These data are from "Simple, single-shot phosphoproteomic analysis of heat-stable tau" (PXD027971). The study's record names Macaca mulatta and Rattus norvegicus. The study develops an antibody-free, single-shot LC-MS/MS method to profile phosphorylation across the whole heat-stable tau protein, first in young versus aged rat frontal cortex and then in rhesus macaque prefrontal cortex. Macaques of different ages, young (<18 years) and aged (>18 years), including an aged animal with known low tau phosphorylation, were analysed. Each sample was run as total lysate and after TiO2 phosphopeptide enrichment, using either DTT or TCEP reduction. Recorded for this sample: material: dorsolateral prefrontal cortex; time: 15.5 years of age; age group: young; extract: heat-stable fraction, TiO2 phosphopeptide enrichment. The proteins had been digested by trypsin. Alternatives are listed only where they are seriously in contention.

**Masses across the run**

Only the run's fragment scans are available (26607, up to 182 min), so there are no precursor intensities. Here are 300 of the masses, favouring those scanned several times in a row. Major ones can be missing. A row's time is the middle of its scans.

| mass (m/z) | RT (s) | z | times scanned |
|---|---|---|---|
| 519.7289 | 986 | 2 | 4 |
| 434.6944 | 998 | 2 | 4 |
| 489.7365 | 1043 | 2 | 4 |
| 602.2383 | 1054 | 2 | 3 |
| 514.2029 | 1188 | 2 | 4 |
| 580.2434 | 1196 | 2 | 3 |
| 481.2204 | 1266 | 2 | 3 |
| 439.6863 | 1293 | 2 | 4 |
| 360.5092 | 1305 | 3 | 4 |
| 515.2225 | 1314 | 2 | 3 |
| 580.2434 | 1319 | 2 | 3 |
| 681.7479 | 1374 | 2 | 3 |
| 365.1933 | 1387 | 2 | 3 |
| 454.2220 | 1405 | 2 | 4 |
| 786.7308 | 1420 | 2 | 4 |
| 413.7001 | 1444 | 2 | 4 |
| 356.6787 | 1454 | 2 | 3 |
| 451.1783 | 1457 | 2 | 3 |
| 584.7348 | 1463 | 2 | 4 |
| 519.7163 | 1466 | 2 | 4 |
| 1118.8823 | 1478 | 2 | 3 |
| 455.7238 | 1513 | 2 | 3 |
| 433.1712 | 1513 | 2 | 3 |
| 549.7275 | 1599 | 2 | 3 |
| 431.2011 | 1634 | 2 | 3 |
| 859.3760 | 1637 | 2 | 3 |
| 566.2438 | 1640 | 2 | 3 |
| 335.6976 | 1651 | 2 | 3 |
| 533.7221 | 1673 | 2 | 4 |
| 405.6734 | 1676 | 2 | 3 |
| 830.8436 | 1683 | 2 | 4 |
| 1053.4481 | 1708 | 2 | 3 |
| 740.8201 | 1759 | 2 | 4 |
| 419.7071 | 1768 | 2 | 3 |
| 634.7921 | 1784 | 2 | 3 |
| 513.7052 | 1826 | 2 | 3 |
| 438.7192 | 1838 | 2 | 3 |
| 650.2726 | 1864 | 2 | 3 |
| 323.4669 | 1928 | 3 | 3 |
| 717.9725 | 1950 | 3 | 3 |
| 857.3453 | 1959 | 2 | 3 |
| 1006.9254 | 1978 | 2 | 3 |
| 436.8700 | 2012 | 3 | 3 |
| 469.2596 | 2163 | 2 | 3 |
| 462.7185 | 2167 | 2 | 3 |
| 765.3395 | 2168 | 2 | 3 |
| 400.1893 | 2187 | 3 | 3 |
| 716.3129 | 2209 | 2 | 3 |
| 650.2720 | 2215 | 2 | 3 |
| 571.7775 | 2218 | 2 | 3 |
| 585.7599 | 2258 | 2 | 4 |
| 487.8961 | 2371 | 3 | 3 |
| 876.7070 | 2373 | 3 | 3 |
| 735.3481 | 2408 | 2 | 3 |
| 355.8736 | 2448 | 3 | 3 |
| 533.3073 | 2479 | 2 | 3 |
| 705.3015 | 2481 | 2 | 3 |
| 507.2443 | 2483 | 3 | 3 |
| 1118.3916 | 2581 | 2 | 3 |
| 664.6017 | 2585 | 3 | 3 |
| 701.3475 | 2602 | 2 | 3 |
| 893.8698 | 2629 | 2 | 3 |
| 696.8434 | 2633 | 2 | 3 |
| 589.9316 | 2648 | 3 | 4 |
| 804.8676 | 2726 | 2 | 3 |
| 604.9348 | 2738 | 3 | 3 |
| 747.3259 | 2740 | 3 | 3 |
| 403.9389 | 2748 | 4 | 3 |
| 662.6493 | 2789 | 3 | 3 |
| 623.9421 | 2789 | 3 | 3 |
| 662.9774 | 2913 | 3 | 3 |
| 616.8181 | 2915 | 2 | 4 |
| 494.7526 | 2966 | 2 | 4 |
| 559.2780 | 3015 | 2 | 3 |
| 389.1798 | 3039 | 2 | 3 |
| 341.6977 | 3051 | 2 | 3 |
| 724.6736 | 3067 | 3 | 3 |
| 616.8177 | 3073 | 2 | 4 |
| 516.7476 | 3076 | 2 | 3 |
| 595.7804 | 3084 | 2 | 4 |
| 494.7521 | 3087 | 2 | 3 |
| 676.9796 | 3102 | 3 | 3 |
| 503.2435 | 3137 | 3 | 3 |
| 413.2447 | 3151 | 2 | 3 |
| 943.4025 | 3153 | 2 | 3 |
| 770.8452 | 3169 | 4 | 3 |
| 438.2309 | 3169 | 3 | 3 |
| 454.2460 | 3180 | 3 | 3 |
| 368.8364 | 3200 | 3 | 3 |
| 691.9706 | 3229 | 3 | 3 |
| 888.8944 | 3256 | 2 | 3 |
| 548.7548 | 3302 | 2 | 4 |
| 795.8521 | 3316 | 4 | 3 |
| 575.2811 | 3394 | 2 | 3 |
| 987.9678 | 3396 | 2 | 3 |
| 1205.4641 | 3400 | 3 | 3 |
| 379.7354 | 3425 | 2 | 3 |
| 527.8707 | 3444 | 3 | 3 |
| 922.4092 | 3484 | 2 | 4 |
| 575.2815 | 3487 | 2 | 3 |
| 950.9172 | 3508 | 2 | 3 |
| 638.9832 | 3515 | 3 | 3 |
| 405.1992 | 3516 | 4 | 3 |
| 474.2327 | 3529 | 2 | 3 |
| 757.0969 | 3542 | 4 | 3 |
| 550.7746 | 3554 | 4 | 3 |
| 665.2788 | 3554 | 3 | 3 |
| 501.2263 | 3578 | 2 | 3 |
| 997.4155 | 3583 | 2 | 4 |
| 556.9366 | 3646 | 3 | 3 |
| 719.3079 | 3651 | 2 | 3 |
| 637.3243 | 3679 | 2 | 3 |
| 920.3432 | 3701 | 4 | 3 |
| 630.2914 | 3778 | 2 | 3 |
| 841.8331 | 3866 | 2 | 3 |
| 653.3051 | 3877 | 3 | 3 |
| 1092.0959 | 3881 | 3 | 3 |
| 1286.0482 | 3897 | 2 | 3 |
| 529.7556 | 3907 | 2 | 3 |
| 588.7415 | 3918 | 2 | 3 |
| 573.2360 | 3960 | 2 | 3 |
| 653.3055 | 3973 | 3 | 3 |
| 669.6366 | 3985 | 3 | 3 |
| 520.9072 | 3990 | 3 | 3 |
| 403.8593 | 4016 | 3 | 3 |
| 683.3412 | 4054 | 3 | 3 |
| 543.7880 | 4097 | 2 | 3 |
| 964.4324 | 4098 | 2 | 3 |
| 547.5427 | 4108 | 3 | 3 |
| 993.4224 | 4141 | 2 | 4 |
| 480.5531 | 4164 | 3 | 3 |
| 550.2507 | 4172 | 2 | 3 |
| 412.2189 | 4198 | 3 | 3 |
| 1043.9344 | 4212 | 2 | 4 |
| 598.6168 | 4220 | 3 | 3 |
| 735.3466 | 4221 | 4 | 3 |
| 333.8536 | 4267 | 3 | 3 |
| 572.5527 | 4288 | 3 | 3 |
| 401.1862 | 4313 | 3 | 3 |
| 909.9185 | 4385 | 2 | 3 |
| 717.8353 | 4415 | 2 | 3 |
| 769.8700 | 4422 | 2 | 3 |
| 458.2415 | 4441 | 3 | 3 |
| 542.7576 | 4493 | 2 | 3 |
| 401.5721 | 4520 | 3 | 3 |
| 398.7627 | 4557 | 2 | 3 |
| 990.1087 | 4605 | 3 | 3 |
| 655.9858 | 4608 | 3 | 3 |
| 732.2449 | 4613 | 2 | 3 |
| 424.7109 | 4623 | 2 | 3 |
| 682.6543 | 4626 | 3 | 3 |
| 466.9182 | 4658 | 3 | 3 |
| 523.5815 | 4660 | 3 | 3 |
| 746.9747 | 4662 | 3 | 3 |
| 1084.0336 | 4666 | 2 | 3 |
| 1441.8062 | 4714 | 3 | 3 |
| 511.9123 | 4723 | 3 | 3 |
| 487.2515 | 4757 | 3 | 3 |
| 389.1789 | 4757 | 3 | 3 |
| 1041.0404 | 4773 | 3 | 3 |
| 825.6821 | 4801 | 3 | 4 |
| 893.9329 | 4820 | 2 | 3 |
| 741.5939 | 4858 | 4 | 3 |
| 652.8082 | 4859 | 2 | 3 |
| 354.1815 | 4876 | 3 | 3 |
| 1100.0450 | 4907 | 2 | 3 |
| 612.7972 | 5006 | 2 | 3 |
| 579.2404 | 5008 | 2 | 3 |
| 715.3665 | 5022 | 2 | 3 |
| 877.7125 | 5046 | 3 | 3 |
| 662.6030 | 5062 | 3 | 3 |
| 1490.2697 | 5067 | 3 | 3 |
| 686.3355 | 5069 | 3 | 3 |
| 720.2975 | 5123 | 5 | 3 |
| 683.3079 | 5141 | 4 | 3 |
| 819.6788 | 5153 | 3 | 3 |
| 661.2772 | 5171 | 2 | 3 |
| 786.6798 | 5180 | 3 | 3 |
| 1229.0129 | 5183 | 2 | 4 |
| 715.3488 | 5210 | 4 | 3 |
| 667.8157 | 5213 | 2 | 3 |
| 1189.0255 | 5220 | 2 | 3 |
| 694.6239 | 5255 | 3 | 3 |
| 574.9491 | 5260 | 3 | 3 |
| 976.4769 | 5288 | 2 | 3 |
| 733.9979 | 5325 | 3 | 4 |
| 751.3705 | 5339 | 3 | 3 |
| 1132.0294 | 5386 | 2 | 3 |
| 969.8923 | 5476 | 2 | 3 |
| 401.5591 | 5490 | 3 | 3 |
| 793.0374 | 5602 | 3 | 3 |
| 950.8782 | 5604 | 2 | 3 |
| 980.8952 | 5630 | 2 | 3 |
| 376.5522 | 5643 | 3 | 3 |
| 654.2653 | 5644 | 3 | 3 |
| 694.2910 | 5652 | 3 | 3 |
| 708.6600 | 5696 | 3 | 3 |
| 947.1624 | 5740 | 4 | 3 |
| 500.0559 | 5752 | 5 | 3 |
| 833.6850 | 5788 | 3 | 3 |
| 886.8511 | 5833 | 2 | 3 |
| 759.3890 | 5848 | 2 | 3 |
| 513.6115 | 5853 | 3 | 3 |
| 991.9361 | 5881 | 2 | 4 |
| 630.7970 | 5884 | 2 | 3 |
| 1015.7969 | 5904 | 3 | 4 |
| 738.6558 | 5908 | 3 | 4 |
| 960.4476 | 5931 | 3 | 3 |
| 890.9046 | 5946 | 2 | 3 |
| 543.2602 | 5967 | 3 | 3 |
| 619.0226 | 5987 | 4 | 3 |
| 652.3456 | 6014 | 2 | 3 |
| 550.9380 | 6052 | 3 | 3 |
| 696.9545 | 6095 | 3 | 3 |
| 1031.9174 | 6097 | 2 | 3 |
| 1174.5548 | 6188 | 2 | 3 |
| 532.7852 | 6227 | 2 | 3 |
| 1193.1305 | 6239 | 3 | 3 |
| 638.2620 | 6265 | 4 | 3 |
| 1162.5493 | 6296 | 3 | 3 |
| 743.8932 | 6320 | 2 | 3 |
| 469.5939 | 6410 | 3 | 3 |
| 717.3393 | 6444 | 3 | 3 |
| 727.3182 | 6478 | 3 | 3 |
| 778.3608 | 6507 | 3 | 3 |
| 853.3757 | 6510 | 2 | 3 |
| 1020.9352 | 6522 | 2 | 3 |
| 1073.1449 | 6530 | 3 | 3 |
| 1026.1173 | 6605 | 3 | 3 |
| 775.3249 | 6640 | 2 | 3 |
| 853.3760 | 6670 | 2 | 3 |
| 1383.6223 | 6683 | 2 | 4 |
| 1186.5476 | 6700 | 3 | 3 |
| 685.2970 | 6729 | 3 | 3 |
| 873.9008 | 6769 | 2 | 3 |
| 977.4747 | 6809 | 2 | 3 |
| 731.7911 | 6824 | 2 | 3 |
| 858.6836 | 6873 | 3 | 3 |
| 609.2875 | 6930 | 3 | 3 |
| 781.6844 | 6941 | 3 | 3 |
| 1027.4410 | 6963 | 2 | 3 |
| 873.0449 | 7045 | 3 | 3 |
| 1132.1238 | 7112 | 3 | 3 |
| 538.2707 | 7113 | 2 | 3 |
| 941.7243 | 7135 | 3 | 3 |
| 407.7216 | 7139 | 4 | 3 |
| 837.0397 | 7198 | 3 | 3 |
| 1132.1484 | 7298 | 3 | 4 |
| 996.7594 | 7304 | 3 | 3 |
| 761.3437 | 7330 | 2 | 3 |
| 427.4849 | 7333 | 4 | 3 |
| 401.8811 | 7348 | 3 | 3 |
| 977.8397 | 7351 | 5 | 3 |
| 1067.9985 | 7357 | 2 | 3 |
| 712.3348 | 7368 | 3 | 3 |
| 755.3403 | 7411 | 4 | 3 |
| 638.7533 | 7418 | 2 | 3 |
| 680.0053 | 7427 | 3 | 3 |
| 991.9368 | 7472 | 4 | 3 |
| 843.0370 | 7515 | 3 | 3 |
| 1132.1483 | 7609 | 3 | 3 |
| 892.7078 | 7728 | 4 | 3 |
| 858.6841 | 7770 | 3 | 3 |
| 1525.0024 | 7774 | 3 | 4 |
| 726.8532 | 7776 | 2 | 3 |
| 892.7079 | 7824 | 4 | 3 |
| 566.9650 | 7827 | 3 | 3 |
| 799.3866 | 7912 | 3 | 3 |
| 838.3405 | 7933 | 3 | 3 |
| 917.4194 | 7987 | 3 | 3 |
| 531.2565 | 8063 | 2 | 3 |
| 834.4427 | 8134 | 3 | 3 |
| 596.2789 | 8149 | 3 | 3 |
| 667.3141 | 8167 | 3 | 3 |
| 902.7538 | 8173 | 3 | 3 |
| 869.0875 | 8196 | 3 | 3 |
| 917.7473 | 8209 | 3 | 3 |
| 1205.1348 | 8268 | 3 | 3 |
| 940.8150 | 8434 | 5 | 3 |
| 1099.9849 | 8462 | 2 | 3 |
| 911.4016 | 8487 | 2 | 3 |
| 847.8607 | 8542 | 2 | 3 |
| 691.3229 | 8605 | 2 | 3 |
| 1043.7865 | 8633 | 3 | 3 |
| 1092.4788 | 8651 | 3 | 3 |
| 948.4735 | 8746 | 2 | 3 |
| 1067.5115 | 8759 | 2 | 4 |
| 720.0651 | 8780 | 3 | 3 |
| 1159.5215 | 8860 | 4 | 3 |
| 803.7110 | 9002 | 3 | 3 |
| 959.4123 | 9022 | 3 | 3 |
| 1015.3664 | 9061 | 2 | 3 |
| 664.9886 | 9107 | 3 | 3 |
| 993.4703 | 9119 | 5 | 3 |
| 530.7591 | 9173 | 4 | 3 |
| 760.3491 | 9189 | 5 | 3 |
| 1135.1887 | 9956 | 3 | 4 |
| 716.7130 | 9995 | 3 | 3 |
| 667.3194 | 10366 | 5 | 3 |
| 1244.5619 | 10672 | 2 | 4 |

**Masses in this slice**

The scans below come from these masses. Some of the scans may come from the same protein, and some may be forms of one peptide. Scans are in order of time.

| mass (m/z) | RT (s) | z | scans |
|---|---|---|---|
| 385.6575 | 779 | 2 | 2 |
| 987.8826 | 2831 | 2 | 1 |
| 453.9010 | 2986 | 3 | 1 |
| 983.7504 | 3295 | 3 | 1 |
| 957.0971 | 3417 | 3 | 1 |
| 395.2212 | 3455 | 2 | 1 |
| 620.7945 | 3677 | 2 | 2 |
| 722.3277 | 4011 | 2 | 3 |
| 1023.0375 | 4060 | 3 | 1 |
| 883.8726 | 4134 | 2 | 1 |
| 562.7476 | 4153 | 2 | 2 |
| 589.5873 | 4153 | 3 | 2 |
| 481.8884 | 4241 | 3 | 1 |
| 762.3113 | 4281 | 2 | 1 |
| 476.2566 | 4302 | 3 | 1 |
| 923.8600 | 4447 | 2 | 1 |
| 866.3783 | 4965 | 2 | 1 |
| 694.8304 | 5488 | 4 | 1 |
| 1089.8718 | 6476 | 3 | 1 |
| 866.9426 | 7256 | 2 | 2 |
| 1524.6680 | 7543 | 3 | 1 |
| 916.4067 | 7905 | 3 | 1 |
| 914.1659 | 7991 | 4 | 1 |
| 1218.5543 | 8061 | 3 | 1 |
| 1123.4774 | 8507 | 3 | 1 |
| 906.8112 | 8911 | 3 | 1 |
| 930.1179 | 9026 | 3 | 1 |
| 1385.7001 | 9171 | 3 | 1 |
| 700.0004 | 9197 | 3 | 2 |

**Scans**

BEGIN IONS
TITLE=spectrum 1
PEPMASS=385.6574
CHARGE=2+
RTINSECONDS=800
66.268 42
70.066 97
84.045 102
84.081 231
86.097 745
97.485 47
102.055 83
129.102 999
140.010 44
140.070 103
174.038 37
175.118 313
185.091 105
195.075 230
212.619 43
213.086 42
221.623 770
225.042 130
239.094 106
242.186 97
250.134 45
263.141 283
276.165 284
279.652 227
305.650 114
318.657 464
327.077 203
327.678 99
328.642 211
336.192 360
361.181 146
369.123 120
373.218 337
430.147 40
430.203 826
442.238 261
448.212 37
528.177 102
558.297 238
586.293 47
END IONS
Candidates: {"KAAS[Phospho]EAN": "60%", "something else": "40%"}
Assigned peaks:
84.045 immonium E-H2O
84.081 immonium K-NH3
102.055 immonium E

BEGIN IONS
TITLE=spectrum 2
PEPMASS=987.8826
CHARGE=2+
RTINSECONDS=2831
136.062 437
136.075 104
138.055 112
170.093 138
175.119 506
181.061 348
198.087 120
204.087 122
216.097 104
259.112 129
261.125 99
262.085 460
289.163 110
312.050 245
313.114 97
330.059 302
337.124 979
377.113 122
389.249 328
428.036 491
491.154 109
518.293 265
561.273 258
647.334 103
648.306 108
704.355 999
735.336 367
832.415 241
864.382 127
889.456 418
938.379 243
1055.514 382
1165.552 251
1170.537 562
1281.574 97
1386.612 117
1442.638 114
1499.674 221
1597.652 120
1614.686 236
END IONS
Candidates: {"NM[Oxidation]DGGSQDS[Phospho]PGQGEETLR via the M+1 peak": "99%"}
Assigned peaks:
175.119 y1
198.087 b2-CH4SO
216.097 SQ internal
262.085 b2
313.114 b3-CH4SO
377.113 b3
389.249 y3
491.154 b5
518.293 y4
647.334 y5
704.355 y6
832.415 y7
1055.514 y10-H3PO4
1170.537 y11-H3PO4
1442.638 y14-H3PO4
1499.674 y15-H3PO4
1597.652 y15
1614.686 y16-H3PO4

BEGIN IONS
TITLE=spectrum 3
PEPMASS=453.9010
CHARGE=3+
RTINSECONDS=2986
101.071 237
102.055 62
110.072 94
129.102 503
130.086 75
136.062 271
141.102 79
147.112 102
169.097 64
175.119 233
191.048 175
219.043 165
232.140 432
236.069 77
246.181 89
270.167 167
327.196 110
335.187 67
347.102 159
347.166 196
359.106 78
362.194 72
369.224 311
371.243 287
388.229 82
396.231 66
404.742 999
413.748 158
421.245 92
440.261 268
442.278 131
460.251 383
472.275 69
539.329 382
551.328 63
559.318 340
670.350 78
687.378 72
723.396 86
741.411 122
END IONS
Candidates: {"RKPSAGGS[Phospho]PAPVR": "65%", "RKPS[Phospho]AGGSPAPVR": "20%"}
Assigned peaks under the best match:
175.119 y1
270.167 y5²⁺
362.194 b8-H3PO4²⁺
371.243 y3
421.245 parent-H3PO4³⁺
442.278 y4
539.329 y5
723.396 b8-H3PO4

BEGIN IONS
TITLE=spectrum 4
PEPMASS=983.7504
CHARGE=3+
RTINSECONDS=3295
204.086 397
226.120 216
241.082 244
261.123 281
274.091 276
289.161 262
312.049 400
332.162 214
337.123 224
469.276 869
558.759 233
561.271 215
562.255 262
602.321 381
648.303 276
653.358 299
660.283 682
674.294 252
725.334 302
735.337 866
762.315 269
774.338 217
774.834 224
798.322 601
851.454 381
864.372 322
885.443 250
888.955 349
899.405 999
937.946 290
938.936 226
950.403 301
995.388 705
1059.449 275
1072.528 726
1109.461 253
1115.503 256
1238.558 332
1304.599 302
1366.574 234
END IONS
Candidates: {"ASDEKEPAAPAS[Phospho]PAPS[Phospho]PAPS[Phospho]PTPSPPQK": "80%", "something else": "20%"}
Assigned peaks:
469.276 y4
653.358 y6
660.283 b6
725.334 y14-H3PO4²⁺
774.338 y14²⁺
774.834 y14²⁺ isotope
851.454 y8
899.405 b9
1115.503 y10
1304.599 b14-H3PO4

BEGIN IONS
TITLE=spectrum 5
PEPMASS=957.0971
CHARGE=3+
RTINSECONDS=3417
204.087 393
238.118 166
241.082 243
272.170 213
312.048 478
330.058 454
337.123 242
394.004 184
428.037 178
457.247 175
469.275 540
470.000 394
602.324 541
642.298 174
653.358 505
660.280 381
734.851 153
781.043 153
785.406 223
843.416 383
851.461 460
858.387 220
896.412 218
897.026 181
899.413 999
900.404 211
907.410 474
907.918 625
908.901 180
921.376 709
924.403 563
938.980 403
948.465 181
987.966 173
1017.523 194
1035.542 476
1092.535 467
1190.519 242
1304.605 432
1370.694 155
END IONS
Candidates: {"ASDEKEPAAPAS[Phospho]PAPS[Phospho]PAPSPTPSPPQK": "85%", "something else": "15%"}
Assigned peaks:
469.275 y4
602.324 y12²⁺
653.358 y6
660.280 b6
851.461 y8
899.413 b9
1017.523 y10-H2O
1035.542 y10
1304.605 b14-H3PO4

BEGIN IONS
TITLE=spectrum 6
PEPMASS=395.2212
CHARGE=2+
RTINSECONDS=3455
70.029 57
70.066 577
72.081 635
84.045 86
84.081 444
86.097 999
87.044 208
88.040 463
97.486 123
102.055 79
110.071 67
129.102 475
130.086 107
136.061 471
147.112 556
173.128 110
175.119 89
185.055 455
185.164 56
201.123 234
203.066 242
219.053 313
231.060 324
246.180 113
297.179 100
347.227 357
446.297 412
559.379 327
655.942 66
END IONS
Candidates: {"DDLVTVK": "90%"}
Assigned peaks:
72.081 immonium V
84.081 immonium K-NH3
86.097 immonium L/I
88.040 a1
129.102 y1-H2O
130.086 y1-NH3
147.112 y1
173.128 VT-CO internal
201.123 VT internal
203.066 a2
231.060 b2
246.180 y2
347.227 y3
446.297 y4
559.379 y5

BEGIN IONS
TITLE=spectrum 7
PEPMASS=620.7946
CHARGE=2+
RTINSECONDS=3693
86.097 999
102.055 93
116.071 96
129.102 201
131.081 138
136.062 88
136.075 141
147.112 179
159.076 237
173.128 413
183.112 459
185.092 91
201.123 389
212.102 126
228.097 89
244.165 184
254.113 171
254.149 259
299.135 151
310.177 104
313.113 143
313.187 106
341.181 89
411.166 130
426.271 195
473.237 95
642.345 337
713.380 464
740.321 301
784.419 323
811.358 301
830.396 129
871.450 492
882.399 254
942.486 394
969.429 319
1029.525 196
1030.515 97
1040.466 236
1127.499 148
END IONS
Candidates: {"LSASAASELS[Phospho]PK": "99%"}
Assigned peaks:
86.097 immonium L/I
102.055 immonium E
129.102 y1-H2O
131.081 SA-CO internal
147.112 y1
159.076 SA internal
173.128 a2
183.112 b2-H2O
201.123 b2
244.165 y2
254.149 b3-H2O
313.187 y3-H3PO4
341.181 b4-H2O
411.166 y3
426.271 y4-H3PO4
642.345 y6-H3PO4
713.380 y7-H3PO4
740.321 y6
784.419 y8-H3PO4
811.358 y7
871.450 y9-H3PO4
882.399 y8
942.486 y10-H3PO4
969.429 y9
1029.525 y11-H3PO4
1040.466 y10
1127.499 y11

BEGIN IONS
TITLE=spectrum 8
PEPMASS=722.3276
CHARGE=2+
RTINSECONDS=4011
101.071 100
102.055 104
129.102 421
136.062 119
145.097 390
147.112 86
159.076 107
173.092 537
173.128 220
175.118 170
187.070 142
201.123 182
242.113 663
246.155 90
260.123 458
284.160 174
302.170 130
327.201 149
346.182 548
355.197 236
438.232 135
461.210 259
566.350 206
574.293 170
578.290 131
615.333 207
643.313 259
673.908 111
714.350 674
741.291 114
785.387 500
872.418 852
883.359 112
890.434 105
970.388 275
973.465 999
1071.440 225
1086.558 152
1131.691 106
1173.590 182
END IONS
Candidates: {"TASLTSAAS[Phospho]IDGNR": "99%"}
Assigned peaks:
145.097 a2
159.076 AS internal
173.092 b2
173.128 SL-CO internal
175.118 y1
201.123 SL internal
242.113 b3-H2O
260.123 b3
284.160 SLT-H2O internal
302.170 SLT internal
346.182 y3
355.197 b4-H2O
461.210 y4
574.293 y5
643.313 y6-H3PO4
714.350 y7-H3PO4
741.291 y6
785.387 y8-H3PO4
872.418 y9-H3PO4
883.359 y8
970.388 y9
973.465 y10-H3PO4
1071.440 y10
1086.558 y11-H3PO4
1173.590 y12-H3PO4

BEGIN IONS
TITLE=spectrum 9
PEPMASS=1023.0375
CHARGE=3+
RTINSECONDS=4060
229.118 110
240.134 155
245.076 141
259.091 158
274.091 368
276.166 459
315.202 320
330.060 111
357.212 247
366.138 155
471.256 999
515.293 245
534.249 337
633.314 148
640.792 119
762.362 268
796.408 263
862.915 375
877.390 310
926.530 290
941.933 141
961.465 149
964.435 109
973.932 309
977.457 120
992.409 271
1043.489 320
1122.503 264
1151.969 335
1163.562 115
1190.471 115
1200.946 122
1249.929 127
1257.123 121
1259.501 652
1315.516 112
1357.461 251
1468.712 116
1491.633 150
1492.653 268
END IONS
Candidates: {"VEKNPDADS[Phospho]DFDAKS[Phospho]S[Phospho]EDDEVEETR": "80%", "something else": "20%"}
Assigned peaks:
229.118 b2
276.166 y2
357.212 b3
471.256 b4
534.249 y4
633.314 y5
762.362 y6
877.390 y7
992.409 y8
1190.471 y10-H3PO4
1249.929 y21-H3PO4²⁺

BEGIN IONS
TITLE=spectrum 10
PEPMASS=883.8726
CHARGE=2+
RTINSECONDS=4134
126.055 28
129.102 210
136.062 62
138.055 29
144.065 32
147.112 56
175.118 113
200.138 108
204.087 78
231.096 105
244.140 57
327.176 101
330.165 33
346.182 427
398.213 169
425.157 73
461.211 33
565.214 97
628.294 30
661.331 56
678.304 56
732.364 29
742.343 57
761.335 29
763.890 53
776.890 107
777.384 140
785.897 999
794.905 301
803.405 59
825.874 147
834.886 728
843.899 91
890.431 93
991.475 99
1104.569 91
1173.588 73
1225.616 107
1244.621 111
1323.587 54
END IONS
Relative to scan 8, the neutral mass is about 323.09 Da heavier. Shared peaks include scan 8's y1, y3 and y4.
Candidates: {"SRT[Phospho]AS[Phospho]LTSAASIDGNR": "70%", "S[Phospho]RTAS[Phospho]LTSAASIDGNR": "20%"}
Assigned peaks under the best match:
175.118 y1
244.140 b2
327.176 b3-H3PO4
346.182 y3
398.213 b4-H3PO4
425.157 b3
461.211 y4
565.214 b5-H3PO4
661.331 y6
678.304 b6-H3PO4
732.364 y7
803.405 y8
834.886 parent-H3PO4²⁺
890.431 y9
991.475 y10
1104.569 y11
1173.588 y12-H3PO4
1244.621 y13-H3PO4
1323.587 b13-H3PO4

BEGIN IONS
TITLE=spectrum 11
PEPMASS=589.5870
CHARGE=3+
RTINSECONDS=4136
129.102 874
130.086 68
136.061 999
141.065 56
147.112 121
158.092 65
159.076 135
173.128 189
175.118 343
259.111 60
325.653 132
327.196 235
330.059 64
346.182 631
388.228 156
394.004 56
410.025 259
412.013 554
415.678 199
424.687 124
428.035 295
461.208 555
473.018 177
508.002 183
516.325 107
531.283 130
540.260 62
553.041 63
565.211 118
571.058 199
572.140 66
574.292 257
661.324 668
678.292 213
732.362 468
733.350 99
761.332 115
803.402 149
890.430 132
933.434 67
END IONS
Against scan 8, this peptide measures about 323.10 Da heavier. Shared peaks include that scan's y1, y3, y4 and y5.
Candidates: {"S[Phospho]RTAS[Phospho]LTSAASIDGNR": "55%", "S[Phospho]RT[Phospho]ASLTSAASIDGNR": "20%", "SRT[Phospho]AS[Phospho]LTSAASIDGNR": "20%"}
Assigned peaks under the best match:
158.092 y1-NH3
175.118 y1
346.182 y3
461.208 y4
565.211 b5-H3PO4
574.292 y5
661.324 y6
678.292 b6-H3PO4
732.362 y7
803.402 y8
890.430 y9

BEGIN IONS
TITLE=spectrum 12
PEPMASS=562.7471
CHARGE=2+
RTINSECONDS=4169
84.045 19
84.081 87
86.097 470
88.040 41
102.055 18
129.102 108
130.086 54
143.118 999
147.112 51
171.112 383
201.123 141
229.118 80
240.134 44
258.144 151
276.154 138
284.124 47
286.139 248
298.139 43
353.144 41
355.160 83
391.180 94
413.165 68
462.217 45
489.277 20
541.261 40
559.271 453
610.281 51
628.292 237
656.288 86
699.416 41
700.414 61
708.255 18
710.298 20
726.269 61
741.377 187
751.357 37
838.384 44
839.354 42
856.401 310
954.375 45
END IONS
Candidates: {"GIDEGPES[Phospho]LK": "90%"}
Assigned peaks:
84.045 immonium E-H2O
84.081 immonium K-NH3
86.097 immonium L/I
88.040 immonium D
102.055 immonium E
129.102 y1-H2O
130.086 y1-NH3
143.118 a2
147.112 y1
171.112 b2
201.123 ID-CO internal
229.118 ID internal
258.144 a3
284.124 EGP internal
286.139 b3
413.165 EGPE internal
741.377 y7-H3PO4
839.354 y7
856.401 y8-H3PO4
954.375 y8

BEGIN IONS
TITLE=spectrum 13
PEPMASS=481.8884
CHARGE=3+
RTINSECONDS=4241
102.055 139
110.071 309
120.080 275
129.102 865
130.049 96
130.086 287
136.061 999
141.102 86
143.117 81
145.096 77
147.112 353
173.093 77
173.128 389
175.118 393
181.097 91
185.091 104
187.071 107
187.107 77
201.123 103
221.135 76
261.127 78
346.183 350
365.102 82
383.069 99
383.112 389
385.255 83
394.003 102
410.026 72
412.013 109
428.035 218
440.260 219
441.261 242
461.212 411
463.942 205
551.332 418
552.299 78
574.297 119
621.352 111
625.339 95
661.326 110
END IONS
Candidates: {"TAS[Phospho]LTSAASIDGNR": "35%", "TASLTS[Phospho]AASIDGNR": "30%", "TASLT[Phospho]SAASIDGNR": "20%", "something else": "15%"}
Assigned peaks under the best match:
145.096 a2
173.093 b2
175.118 y1
346.183 y3
461.212 y4
574.297 y5
661.326 y6

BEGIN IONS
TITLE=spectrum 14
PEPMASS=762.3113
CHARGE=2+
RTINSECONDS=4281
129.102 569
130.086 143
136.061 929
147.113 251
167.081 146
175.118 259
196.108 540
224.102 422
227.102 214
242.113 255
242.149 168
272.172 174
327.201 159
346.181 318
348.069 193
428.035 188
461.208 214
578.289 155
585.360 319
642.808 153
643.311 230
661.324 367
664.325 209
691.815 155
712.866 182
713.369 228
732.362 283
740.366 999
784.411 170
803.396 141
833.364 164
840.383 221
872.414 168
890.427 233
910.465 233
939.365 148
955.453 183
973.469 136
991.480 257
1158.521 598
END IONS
Candidates: {"TAS[Phospho]LT[Phospho]SAASIDGNR": "35%", "T[Phospho]ASLT[Phospho]SAASIDGNR": "25%", "TAS[Phospho]LTS[Phospho]AASIDGNR": "20%", "T[Phospho]ASLTS[Phospho]AASIDGNR": "10%"}
Assigned peaks under the best match:
175.118 y1
242.113 b3-H3PO4
346.181 y3
461.208 y4
643.311 y6-H2O
661.324 y6
732.362 y7
803.396 y8
872.414 y9-H2O
890.427 y9
973.469 y10-H3PO4

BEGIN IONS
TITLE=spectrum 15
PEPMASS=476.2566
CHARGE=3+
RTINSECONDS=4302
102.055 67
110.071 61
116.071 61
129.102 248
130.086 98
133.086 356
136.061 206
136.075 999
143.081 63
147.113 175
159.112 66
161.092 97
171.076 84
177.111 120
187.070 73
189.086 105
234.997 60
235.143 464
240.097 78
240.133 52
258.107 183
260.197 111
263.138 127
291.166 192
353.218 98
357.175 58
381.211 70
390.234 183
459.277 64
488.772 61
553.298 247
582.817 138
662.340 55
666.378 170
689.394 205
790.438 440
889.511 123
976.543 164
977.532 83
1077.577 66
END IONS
Candidates: {"VYSTSVTGSREIK": "99%"}
Assigned peaks:
102.055 immonium E
129.102 y1-H2O
130.086 y1-NH3
136.075 immonium Y
147.113 y1
161.092 ST-CO internal
171.076 ST-H2O internal
189.086 ST internal
235.143 a2
260.197 y2
263.138 b2
488.772 y9²⁺
582.817 y11²⁺
689.394 y6
790.438 y7
889.511 y8
976.543 y9
1077.577 y10
Probably mixed in: EGVLYVGSK/2 at m/z 476.26, with b2 187.070, y3 291.166, y4 390.234, y5 553.298, y6 666.378

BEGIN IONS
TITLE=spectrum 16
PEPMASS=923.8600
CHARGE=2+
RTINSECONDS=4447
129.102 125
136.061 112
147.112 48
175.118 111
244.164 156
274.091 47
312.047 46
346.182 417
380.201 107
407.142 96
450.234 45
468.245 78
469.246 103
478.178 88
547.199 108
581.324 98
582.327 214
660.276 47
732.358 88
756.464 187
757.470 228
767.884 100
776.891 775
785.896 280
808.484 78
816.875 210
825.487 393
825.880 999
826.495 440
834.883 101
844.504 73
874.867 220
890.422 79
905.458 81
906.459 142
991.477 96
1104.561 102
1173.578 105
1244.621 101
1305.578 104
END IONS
Candidates: {"S[Phospho]RT[Phospho]AS[Phospho]LTSAASIDGNR": "98%"}
Assigned peaks:
175.118 y1
346.182 y3
407.142 b3-H3PO4
478.178 b4-H3PO4
732.358 y7
874.867 parent-H3PO4²⁺
890.422 y9
991.477 y10
1104.561 y11
1173.578 y12-H3PO4
1244.621 y13-H3PO4

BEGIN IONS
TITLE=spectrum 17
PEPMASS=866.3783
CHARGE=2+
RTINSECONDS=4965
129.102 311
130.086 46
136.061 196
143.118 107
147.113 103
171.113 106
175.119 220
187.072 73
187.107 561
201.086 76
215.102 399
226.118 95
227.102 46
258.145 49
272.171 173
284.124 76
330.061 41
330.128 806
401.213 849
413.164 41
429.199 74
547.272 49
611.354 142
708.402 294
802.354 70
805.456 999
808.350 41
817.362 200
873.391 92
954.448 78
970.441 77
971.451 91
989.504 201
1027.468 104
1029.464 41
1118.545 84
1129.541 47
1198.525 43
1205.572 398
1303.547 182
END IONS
Candidates: {"DVDVSEDS[Phospho]PPPLPER": "99%"}
Assigned peaks:
175.119 y1
187.107 a2
215.102 b2
227.102 PE internal
330.128 b3
401.213 y3
429.199 b4
611.354 y5
708.402 y6
805.456 y7
954.448 y8-H2O
989.504 y9-H3PO4
1118.545 y10-H3PO4
1205.572 y11-H3PO4
1303.547 y11

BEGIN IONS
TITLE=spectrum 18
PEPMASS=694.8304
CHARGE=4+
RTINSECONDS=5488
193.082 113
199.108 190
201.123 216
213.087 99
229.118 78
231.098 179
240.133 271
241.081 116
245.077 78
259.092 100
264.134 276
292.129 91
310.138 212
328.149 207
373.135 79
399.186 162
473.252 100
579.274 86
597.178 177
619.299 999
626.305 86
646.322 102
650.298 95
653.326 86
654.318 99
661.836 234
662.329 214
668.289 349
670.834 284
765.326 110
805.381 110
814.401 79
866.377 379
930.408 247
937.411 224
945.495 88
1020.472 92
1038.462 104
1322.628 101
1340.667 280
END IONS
Candidates: {"EKKPAEQVEETAPTEATATKEEEGSS": "60%", "something else": "40%"}
Assigned peaks:
193.082 y2
240.133 b2-H2O
310.138 PTE-H2O internal
328.149 PTE internal
399.186 ETAP internal
661.836 b12-H2O²⁺
662.329 b12-NH3²⁺
670.834 b12²⁺
765.326 y7
866.377 y8
937.411 y9
1038.462 y10
1340.667 b12

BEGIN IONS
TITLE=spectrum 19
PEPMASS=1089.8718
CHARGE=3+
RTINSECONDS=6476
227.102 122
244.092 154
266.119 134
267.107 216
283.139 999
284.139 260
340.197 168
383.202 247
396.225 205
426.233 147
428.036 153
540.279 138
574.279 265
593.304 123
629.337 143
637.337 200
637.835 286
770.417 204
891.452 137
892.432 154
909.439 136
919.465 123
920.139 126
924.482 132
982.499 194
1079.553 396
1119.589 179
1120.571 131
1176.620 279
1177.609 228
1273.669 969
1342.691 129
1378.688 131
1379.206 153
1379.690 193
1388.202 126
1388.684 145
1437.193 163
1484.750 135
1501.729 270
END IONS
Candidates: {"NAPLPSLQNGPNTPNKPSS[Phospho]PPPPQQFVVQH": "55%", "NAPLPSLQNGPNT[Phospho]PNKPSSPPPPQQFVVQH": "20%", "NAPLPSLQNGPNTPNKPS[Phospho]SPPPPQQFVVQH": "10%", "NAPLPS[Phospho]LQNGPNTPNKPSSPPPPQQFVVQH": "5%"}
Assigned peaks under the best match:
266.119 b3-NH3
267.107 y2-NH3
283.139 b3
284.139 y2
340.197 PNK internal
383.202 y3
396.225 b4
426.233 PSLQ internal
540.279 y9²⁺
629.337 y5
637.337 y11²⁺
637.835 y11²⁺ isotope
982.499 y8
1079.553 y9
1176.620 y10
1273.669 y11
1342.691 y12-H3PO4
1484.750 y27-NH3²⁺

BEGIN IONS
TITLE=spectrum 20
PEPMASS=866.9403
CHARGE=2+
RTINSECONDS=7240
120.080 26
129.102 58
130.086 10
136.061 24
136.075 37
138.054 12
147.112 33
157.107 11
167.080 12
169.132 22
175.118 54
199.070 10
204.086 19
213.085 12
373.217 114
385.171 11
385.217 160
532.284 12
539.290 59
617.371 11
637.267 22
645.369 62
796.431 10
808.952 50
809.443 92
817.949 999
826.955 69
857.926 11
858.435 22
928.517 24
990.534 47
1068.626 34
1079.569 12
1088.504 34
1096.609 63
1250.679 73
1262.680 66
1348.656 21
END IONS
Candidates: {"RIDFIPVSPAPS[Phospho]PTR": "99%"}
Assigned peaks:
120.080 immonium F
157.107 y1-H2O
175.118 y1
373.217 y3
385.217 b3
532.284 b4
539.290 y5-H3PO4
617.371 a5
637.267 y5
645.369 b5
817.949 parent-H3PO4²⁺
857.926 parent-H2O²⁺
858.435 parent-H2O²⁺ isotope
928.517 b8
990.534 y10-H3PO4
1088.504 y10
1096.609 b10
1250.679 y12-H3PO4
1262.680 b12-H3PO4
1348.656 y12

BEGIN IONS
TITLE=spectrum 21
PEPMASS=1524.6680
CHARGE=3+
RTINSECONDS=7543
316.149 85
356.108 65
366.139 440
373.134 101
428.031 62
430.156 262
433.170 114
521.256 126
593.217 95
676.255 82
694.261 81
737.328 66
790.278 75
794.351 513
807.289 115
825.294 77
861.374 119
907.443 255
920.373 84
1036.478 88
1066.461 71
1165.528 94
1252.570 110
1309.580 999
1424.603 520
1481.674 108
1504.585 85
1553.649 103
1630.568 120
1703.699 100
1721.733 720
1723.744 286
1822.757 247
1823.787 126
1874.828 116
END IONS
Candidates: unidentified

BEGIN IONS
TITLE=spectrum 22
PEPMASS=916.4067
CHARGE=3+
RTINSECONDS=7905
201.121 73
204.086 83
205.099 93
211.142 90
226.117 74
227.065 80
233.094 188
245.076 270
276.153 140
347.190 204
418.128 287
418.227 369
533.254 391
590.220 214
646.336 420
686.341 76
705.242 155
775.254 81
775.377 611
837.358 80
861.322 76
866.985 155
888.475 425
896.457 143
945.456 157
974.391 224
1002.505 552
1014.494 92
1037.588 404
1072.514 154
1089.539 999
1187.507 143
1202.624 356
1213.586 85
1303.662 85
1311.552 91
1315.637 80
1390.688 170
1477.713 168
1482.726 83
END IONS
Candidates: {"MTNNEDSLS[Phospho]PTSSTLSNLELDAAEK": "90%", "MTNNEDS[Phospho]LSPTSSTLSNLELDAAEK": "5%"}
Assigned peaks under the best match:
201.121 SL internal
205.099 a2
227.065 ED-H2O internal
233.094 b2
245.076 ED internal
276.153 y2
347.190 y3
418.227 y4
533.254 y5
590.220 b5
646.336 y6
705.242 b6
775.254 b7-NH3
775.377 y7
974.391 b9-H3PO4
1002.505 y9
1072.514 y10-NH3
1089.539 y10
1202.624 y11
1303.662 y12
1390.688 y13
1477.713 y14

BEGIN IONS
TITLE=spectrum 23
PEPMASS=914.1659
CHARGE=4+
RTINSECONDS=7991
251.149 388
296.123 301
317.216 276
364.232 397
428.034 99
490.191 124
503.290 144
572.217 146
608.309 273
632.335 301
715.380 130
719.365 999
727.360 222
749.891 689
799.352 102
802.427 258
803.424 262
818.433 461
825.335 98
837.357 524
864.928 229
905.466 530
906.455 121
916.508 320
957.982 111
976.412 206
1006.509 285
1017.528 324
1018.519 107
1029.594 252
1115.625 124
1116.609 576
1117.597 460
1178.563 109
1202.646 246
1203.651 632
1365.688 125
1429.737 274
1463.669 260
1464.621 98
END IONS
Candidates: {"TQQLHPVLQKPS[Phospho]VFGDDSDDDDETSVSESLQR via the M+1 peak": "40%", "TQQLHPVLQKPSVFGDDS[Phospho]DDDDETSVSESLQR via the M+1 peak": "15%", "T[Phospho]QQLHPVLQKPSVFGDDSDDDDETSVSESLQR via the M+1 peak": "5%", "something else": "40%"}
Assigned peaks under the best match:
503.290 y4
608.309 b5
632.335 y5
719.365 y6
818.433 y7
905.466 y8
1006.509 y9

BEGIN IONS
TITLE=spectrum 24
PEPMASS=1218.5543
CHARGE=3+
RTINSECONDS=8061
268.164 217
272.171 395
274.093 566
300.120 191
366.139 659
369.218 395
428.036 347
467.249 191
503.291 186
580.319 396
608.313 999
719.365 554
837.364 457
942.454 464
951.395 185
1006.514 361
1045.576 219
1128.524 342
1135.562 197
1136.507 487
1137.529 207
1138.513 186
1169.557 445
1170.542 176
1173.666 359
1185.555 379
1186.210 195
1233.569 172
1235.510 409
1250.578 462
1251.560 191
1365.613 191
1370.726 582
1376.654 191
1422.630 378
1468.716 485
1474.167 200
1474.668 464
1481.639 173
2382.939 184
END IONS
Candidates: {"TQQLHPVLQKPS[Phospho]VFGDDSDDDDETSVSESLQR via the M+1 peak": "55%", "TQQLHPVLQKPSVFGDDS[Phospho]DDDDETSVSESLQR via the M+1 peak": "35%"}
Assigned peaks under the best match:
503.291 y4
580.319 a5
608.313 b5
719.365 y6
1006.514 y9
1045.576 b9
1135.562 y10
1173.666 b10
1185.555 parent-H3PO4³⁺
1233.569 y11-NH3
1250.578 y11
1365.613 y12
1474.167 y27-H3PO4²⁺
1474.668 y27-H3PO4²⁺ isotope
2382.939 y21

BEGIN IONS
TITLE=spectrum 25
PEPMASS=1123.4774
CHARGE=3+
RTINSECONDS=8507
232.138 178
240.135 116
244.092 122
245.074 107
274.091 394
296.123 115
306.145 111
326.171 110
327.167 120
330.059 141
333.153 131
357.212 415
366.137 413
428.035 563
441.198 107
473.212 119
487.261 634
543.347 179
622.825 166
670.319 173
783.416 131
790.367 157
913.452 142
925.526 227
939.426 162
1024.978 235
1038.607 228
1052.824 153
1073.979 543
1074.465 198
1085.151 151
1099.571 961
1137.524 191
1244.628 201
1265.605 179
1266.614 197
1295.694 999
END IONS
Candidates: {"AFNLHSLSS[Phospho]ES[Phospho]EDETEHPVPVILSNEDGR": "20%", "AFNLHSLS[Phospho]SES[Phospho]EDETEHPVPVILSNEDGR": "15%", "AFNLHSLS[Phospho]S[Phospho]ESEDETEHPVPVILSNEDGR": "15%", "AFNLHSLSSES[Phospho]EDET[Phospho]EHPVPVILSNEDGR": "10%", "something else": "40%"}
Assigned peaks under the best match:
232.138 y2
333.153 b3
670.319 b6
783.416 b7
790.367 y7
1099.571 y10
1295.694 y12

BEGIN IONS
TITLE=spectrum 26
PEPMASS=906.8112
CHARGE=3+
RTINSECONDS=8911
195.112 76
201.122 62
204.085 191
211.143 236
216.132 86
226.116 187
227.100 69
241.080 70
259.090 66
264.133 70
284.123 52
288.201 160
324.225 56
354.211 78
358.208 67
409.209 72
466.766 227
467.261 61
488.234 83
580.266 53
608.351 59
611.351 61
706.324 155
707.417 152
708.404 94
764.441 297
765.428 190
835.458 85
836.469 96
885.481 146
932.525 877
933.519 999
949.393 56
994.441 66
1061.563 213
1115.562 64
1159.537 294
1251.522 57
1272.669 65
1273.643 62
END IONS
Candidates: unassigned

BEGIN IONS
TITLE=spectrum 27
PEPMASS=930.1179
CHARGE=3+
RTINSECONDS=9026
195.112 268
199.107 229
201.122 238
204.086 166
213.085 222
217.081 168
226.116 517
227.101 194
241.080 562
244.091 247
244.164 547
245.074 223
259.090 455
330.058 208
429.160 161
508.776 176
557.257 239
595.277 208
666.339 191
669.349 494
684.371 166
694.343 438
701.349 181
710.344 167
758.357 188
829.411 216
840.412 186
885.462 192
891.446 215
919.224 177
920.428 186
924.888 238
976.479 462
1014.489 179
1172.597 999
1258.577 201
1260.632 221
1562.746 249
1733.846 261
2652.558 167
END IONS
Candidates: {"RSNS[Phospho]APLIHGLSDTSPVFQAEAPSAR": "35%", "RS[Phospho]NSAPLIHGLSDTSPVFQAEAPSAR": "25%", "something else": "40%"}
Assigned peaks under the best match:
557.257 b10²⁺
701.349 y7
829.411 y8
976.479 y9
1172.597 y11
1562.746 y15

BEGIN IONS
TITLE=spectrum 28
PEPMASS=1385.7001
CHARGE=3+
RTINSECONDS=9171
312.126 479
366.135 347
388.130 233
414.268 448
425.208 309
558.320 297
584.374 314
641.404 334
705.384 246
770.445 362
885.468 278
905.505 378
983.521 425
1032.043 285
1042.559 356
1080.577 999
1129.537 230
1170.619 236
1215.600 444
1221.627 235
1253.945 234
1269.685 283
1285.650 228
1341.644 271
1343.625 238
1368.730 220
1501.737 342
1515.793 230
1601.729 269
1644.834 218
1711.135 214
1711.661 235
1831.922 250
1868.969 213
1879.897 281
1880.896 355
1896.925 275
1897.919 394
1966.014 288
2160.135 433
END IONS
Candidates: {"NAPLPSLQNGPNT[Phospho]PNKPSSPPPPQQFVVQHSLFGSPVAK via the M+1 peak": "40%", "NAPLPSLQNGPNTPNKPSS[Phospho]PPPPQQFVVQHSLFGSPVAK via the M+1 peak": "25%", "NAPLPS[Phospho]LQNGPNTPNKPSSPPPPQQFVVQHSLFGSPVAK via the M+1 peak": "10%", "something else": "25%"}
Assigned peaks under the best match:
414.268 y4
558.320 y6
705.384 y7
905.505 y9
983.521 y18²⁺
1032.043 y19²⁺
1042.559 y10
1080.577 y20²⁺
1170.619 y11
1269.685 y12
1868.969 y17
1896.925 b19-H3PO4
1897.919 b19-H3PO4 isotope
1966.014 y18
2160.135 y20

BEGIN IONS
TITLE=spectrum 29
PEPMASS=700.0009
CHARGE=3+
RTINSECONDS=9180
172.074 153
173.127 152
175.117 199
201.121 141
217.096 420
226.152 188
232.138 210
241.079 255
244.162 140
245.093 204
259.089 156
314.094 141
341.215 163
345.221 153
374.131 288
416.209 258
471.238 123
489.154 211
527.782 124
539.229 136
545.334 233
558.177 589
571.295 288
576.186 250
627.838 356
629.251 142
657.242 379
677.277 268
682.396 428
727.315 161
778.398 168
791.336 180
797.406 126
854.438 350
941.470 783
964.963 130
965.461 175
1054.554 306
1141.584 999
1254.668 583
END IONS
Candidates: {"VS[Phospho]FEDSVISLSGDHSIIGR": "98%"}
Assigned peaks:
173.127 IS-CO internal
175.117 y1
201.121 IS internal
232.138 y2
345.221 y3
471.238 y9²⁺
527.782 y10²⁺
545.334 y5
571.295 y11²⁺
627.838 y12²⁺
682.396 y6
778.398 y15²⁺
854.438 y8
941.470 y9
1054.554 y10
1141.584 y11
1254.668 y12

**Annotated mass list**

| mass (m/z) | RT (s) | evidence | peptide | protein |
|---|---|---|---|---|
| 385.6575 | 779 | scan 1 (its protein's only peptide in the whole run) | KAAS[Phospho]EAN (uncertain) | Olfactory receptor (G7ND87), if the peptide is right (rests on one peptide) |
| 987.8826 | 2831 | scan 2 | NM[Oxidation]DGGSQDS[Phospho]PGQGEETLR via the M+1 peak | LMTK2 |
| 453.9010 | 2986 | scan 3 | RKPSAGGS[Phospho]PAPVR (site uncertain) | MAP7D1 |
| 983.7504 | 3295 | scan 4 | ASDEKEPAAPAS[Phospho]PAPS[Phospho]PAPS[Phospho]PTPSPPQK (uncertain) | MAP7D1, if the peptide is right |
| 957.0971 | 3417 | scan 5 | ASDEKEPAAPAS[Phospho]PAPS[Phospho]PAPSPTPSPPQK | MAP7D1 |
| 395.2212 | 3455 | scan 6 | DDLVTVK | DLST |
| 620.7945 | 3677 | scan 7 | LSASAASELS[Phospho]PK | MAP7D1 |
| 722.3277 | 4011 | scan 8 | TASLTSAAS[Phospho]IDGNR | NDRG2 |
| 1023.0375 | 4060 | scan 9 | VEKNPDADS[Phospho]DFDAKS[Phospho]S[Phospho]EDDEVEETR (uncertain) | NSRP1, if the peptide is right |
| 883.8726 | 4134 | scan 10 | SRT[Phospho]AS[Phospho]LTSAASIDGNR (site uncertain) | NDRG2 |
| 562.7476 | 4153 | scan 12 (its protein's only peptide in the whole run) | GIDEGPES[Phospho]LK | Gpd1l3 (rests on one peptide) |
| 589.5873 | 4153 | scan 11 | S[Phospho]RTAS[Phospho]LTSAASIDGNR (site uncertain) | NDRG2 |
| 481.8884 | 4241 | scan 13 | TAS[Phospho]LTSAASIDGNR (site uncertain) | NDRG2 |
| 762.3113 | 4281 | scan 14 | TAS[Phospho]LT[Phospho]SAASIDGNR (site uncertain) | NDRG2 |
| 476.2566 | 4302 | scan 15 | VYSTSVTGSREIK | Sh3bgrl3 |
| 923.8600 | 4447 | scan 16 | S[Phospho]RT[Phospho]AS[Phospho]LTSAASIDGNR | NDRG2 |
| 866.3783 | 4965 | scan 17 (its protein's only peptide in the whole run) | DVDVSEDS[Phospho]PPPLPER | PTPN12 (rests on one peptide) |
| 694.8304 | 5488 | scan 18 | EKKPAEQVEETAPTEATATKEEEGSS (uncertain) | Mitochondrial intermembrane space import and assembly protein 40 (G7NST1), if the peptide is right |
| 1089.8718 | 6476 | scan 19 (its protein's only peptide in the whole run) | NAPLPSLQNGPNTPNKPSS[Phospho]PPPPQQFVVQH (site uncertain) | MRTFB (rests on one peptide) |
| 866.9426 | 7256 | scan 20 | RIDFIPVSPAPS[Phospho]PTR | FAM122A |
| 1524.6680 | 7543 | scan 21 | not assigned | - |
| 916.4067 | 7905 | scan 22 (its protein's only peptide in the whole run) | MTNNEDSLS[Phospho]PTSSTLSNLELDAAEK (site uncertain) | MRTFB (rests on one peptide) |
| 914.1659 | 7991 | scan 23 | TQQLHPVLQKPS[Phospho]VFGDDSDDDDETSVSESLQR via the M+1 peak (only a guess) | NSRP1, if the peptide is right |
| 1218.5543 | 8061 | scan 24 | TQQLHPVLQKPS[Phospho]VFGDDSDDDDETSVSESLQR via the M+1 peak (site uncertain) | NSRP1 |
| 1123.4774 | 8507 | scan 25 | AFNLHSLSS[Phospho]ES[Phospho]EDETEHPVPVILSNEDGR (only a guess) | LMTK2, if the peptide is right |
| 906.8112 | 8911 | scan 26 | not assigned | - |
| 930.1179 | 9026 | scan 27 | RSNS[Phospho]APLIHGLSDTSPVFQAEAPSAR (only a guess) | FAM122A, if the peptide is right |
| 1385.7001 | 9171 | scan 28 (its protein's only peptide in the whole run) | NAPLPSLQNGPNT[Phospho]PNKPSSPPPPQQFVVQHSLFGSPVAK via the M+1 peak (only a guess) | MRTFB, if the peptide is right (rests on one peptide) |
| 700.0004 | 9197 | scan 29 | VS[Phospho]FEDSVISLSGDHSIIGR | SOD1 |

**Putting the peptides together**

- Scans 3, 5 and 7: 3 peptides of MAP7 domain containing 1 (MAP7D1, A0A5F7Z8M9). These scans cover residues 392-404, 451-462 and 533-560 of its 841 residues. Scan 4 may belong here too.
- Scans 8, 10, 11, 13, 14 and 16: 2 peptides of Protein NDRG2 (NDRG2, A0A1D5R6P8). These scans cover residues 364-379 of its 407 residues.
- Scans 19 and 22: 2 peptides of Myocardin related transcription factor B (MRTFB, F7H4J7). These scans cover residues 582-606 and 876-905 of its 1135 residues. Scan 28 may belong here too.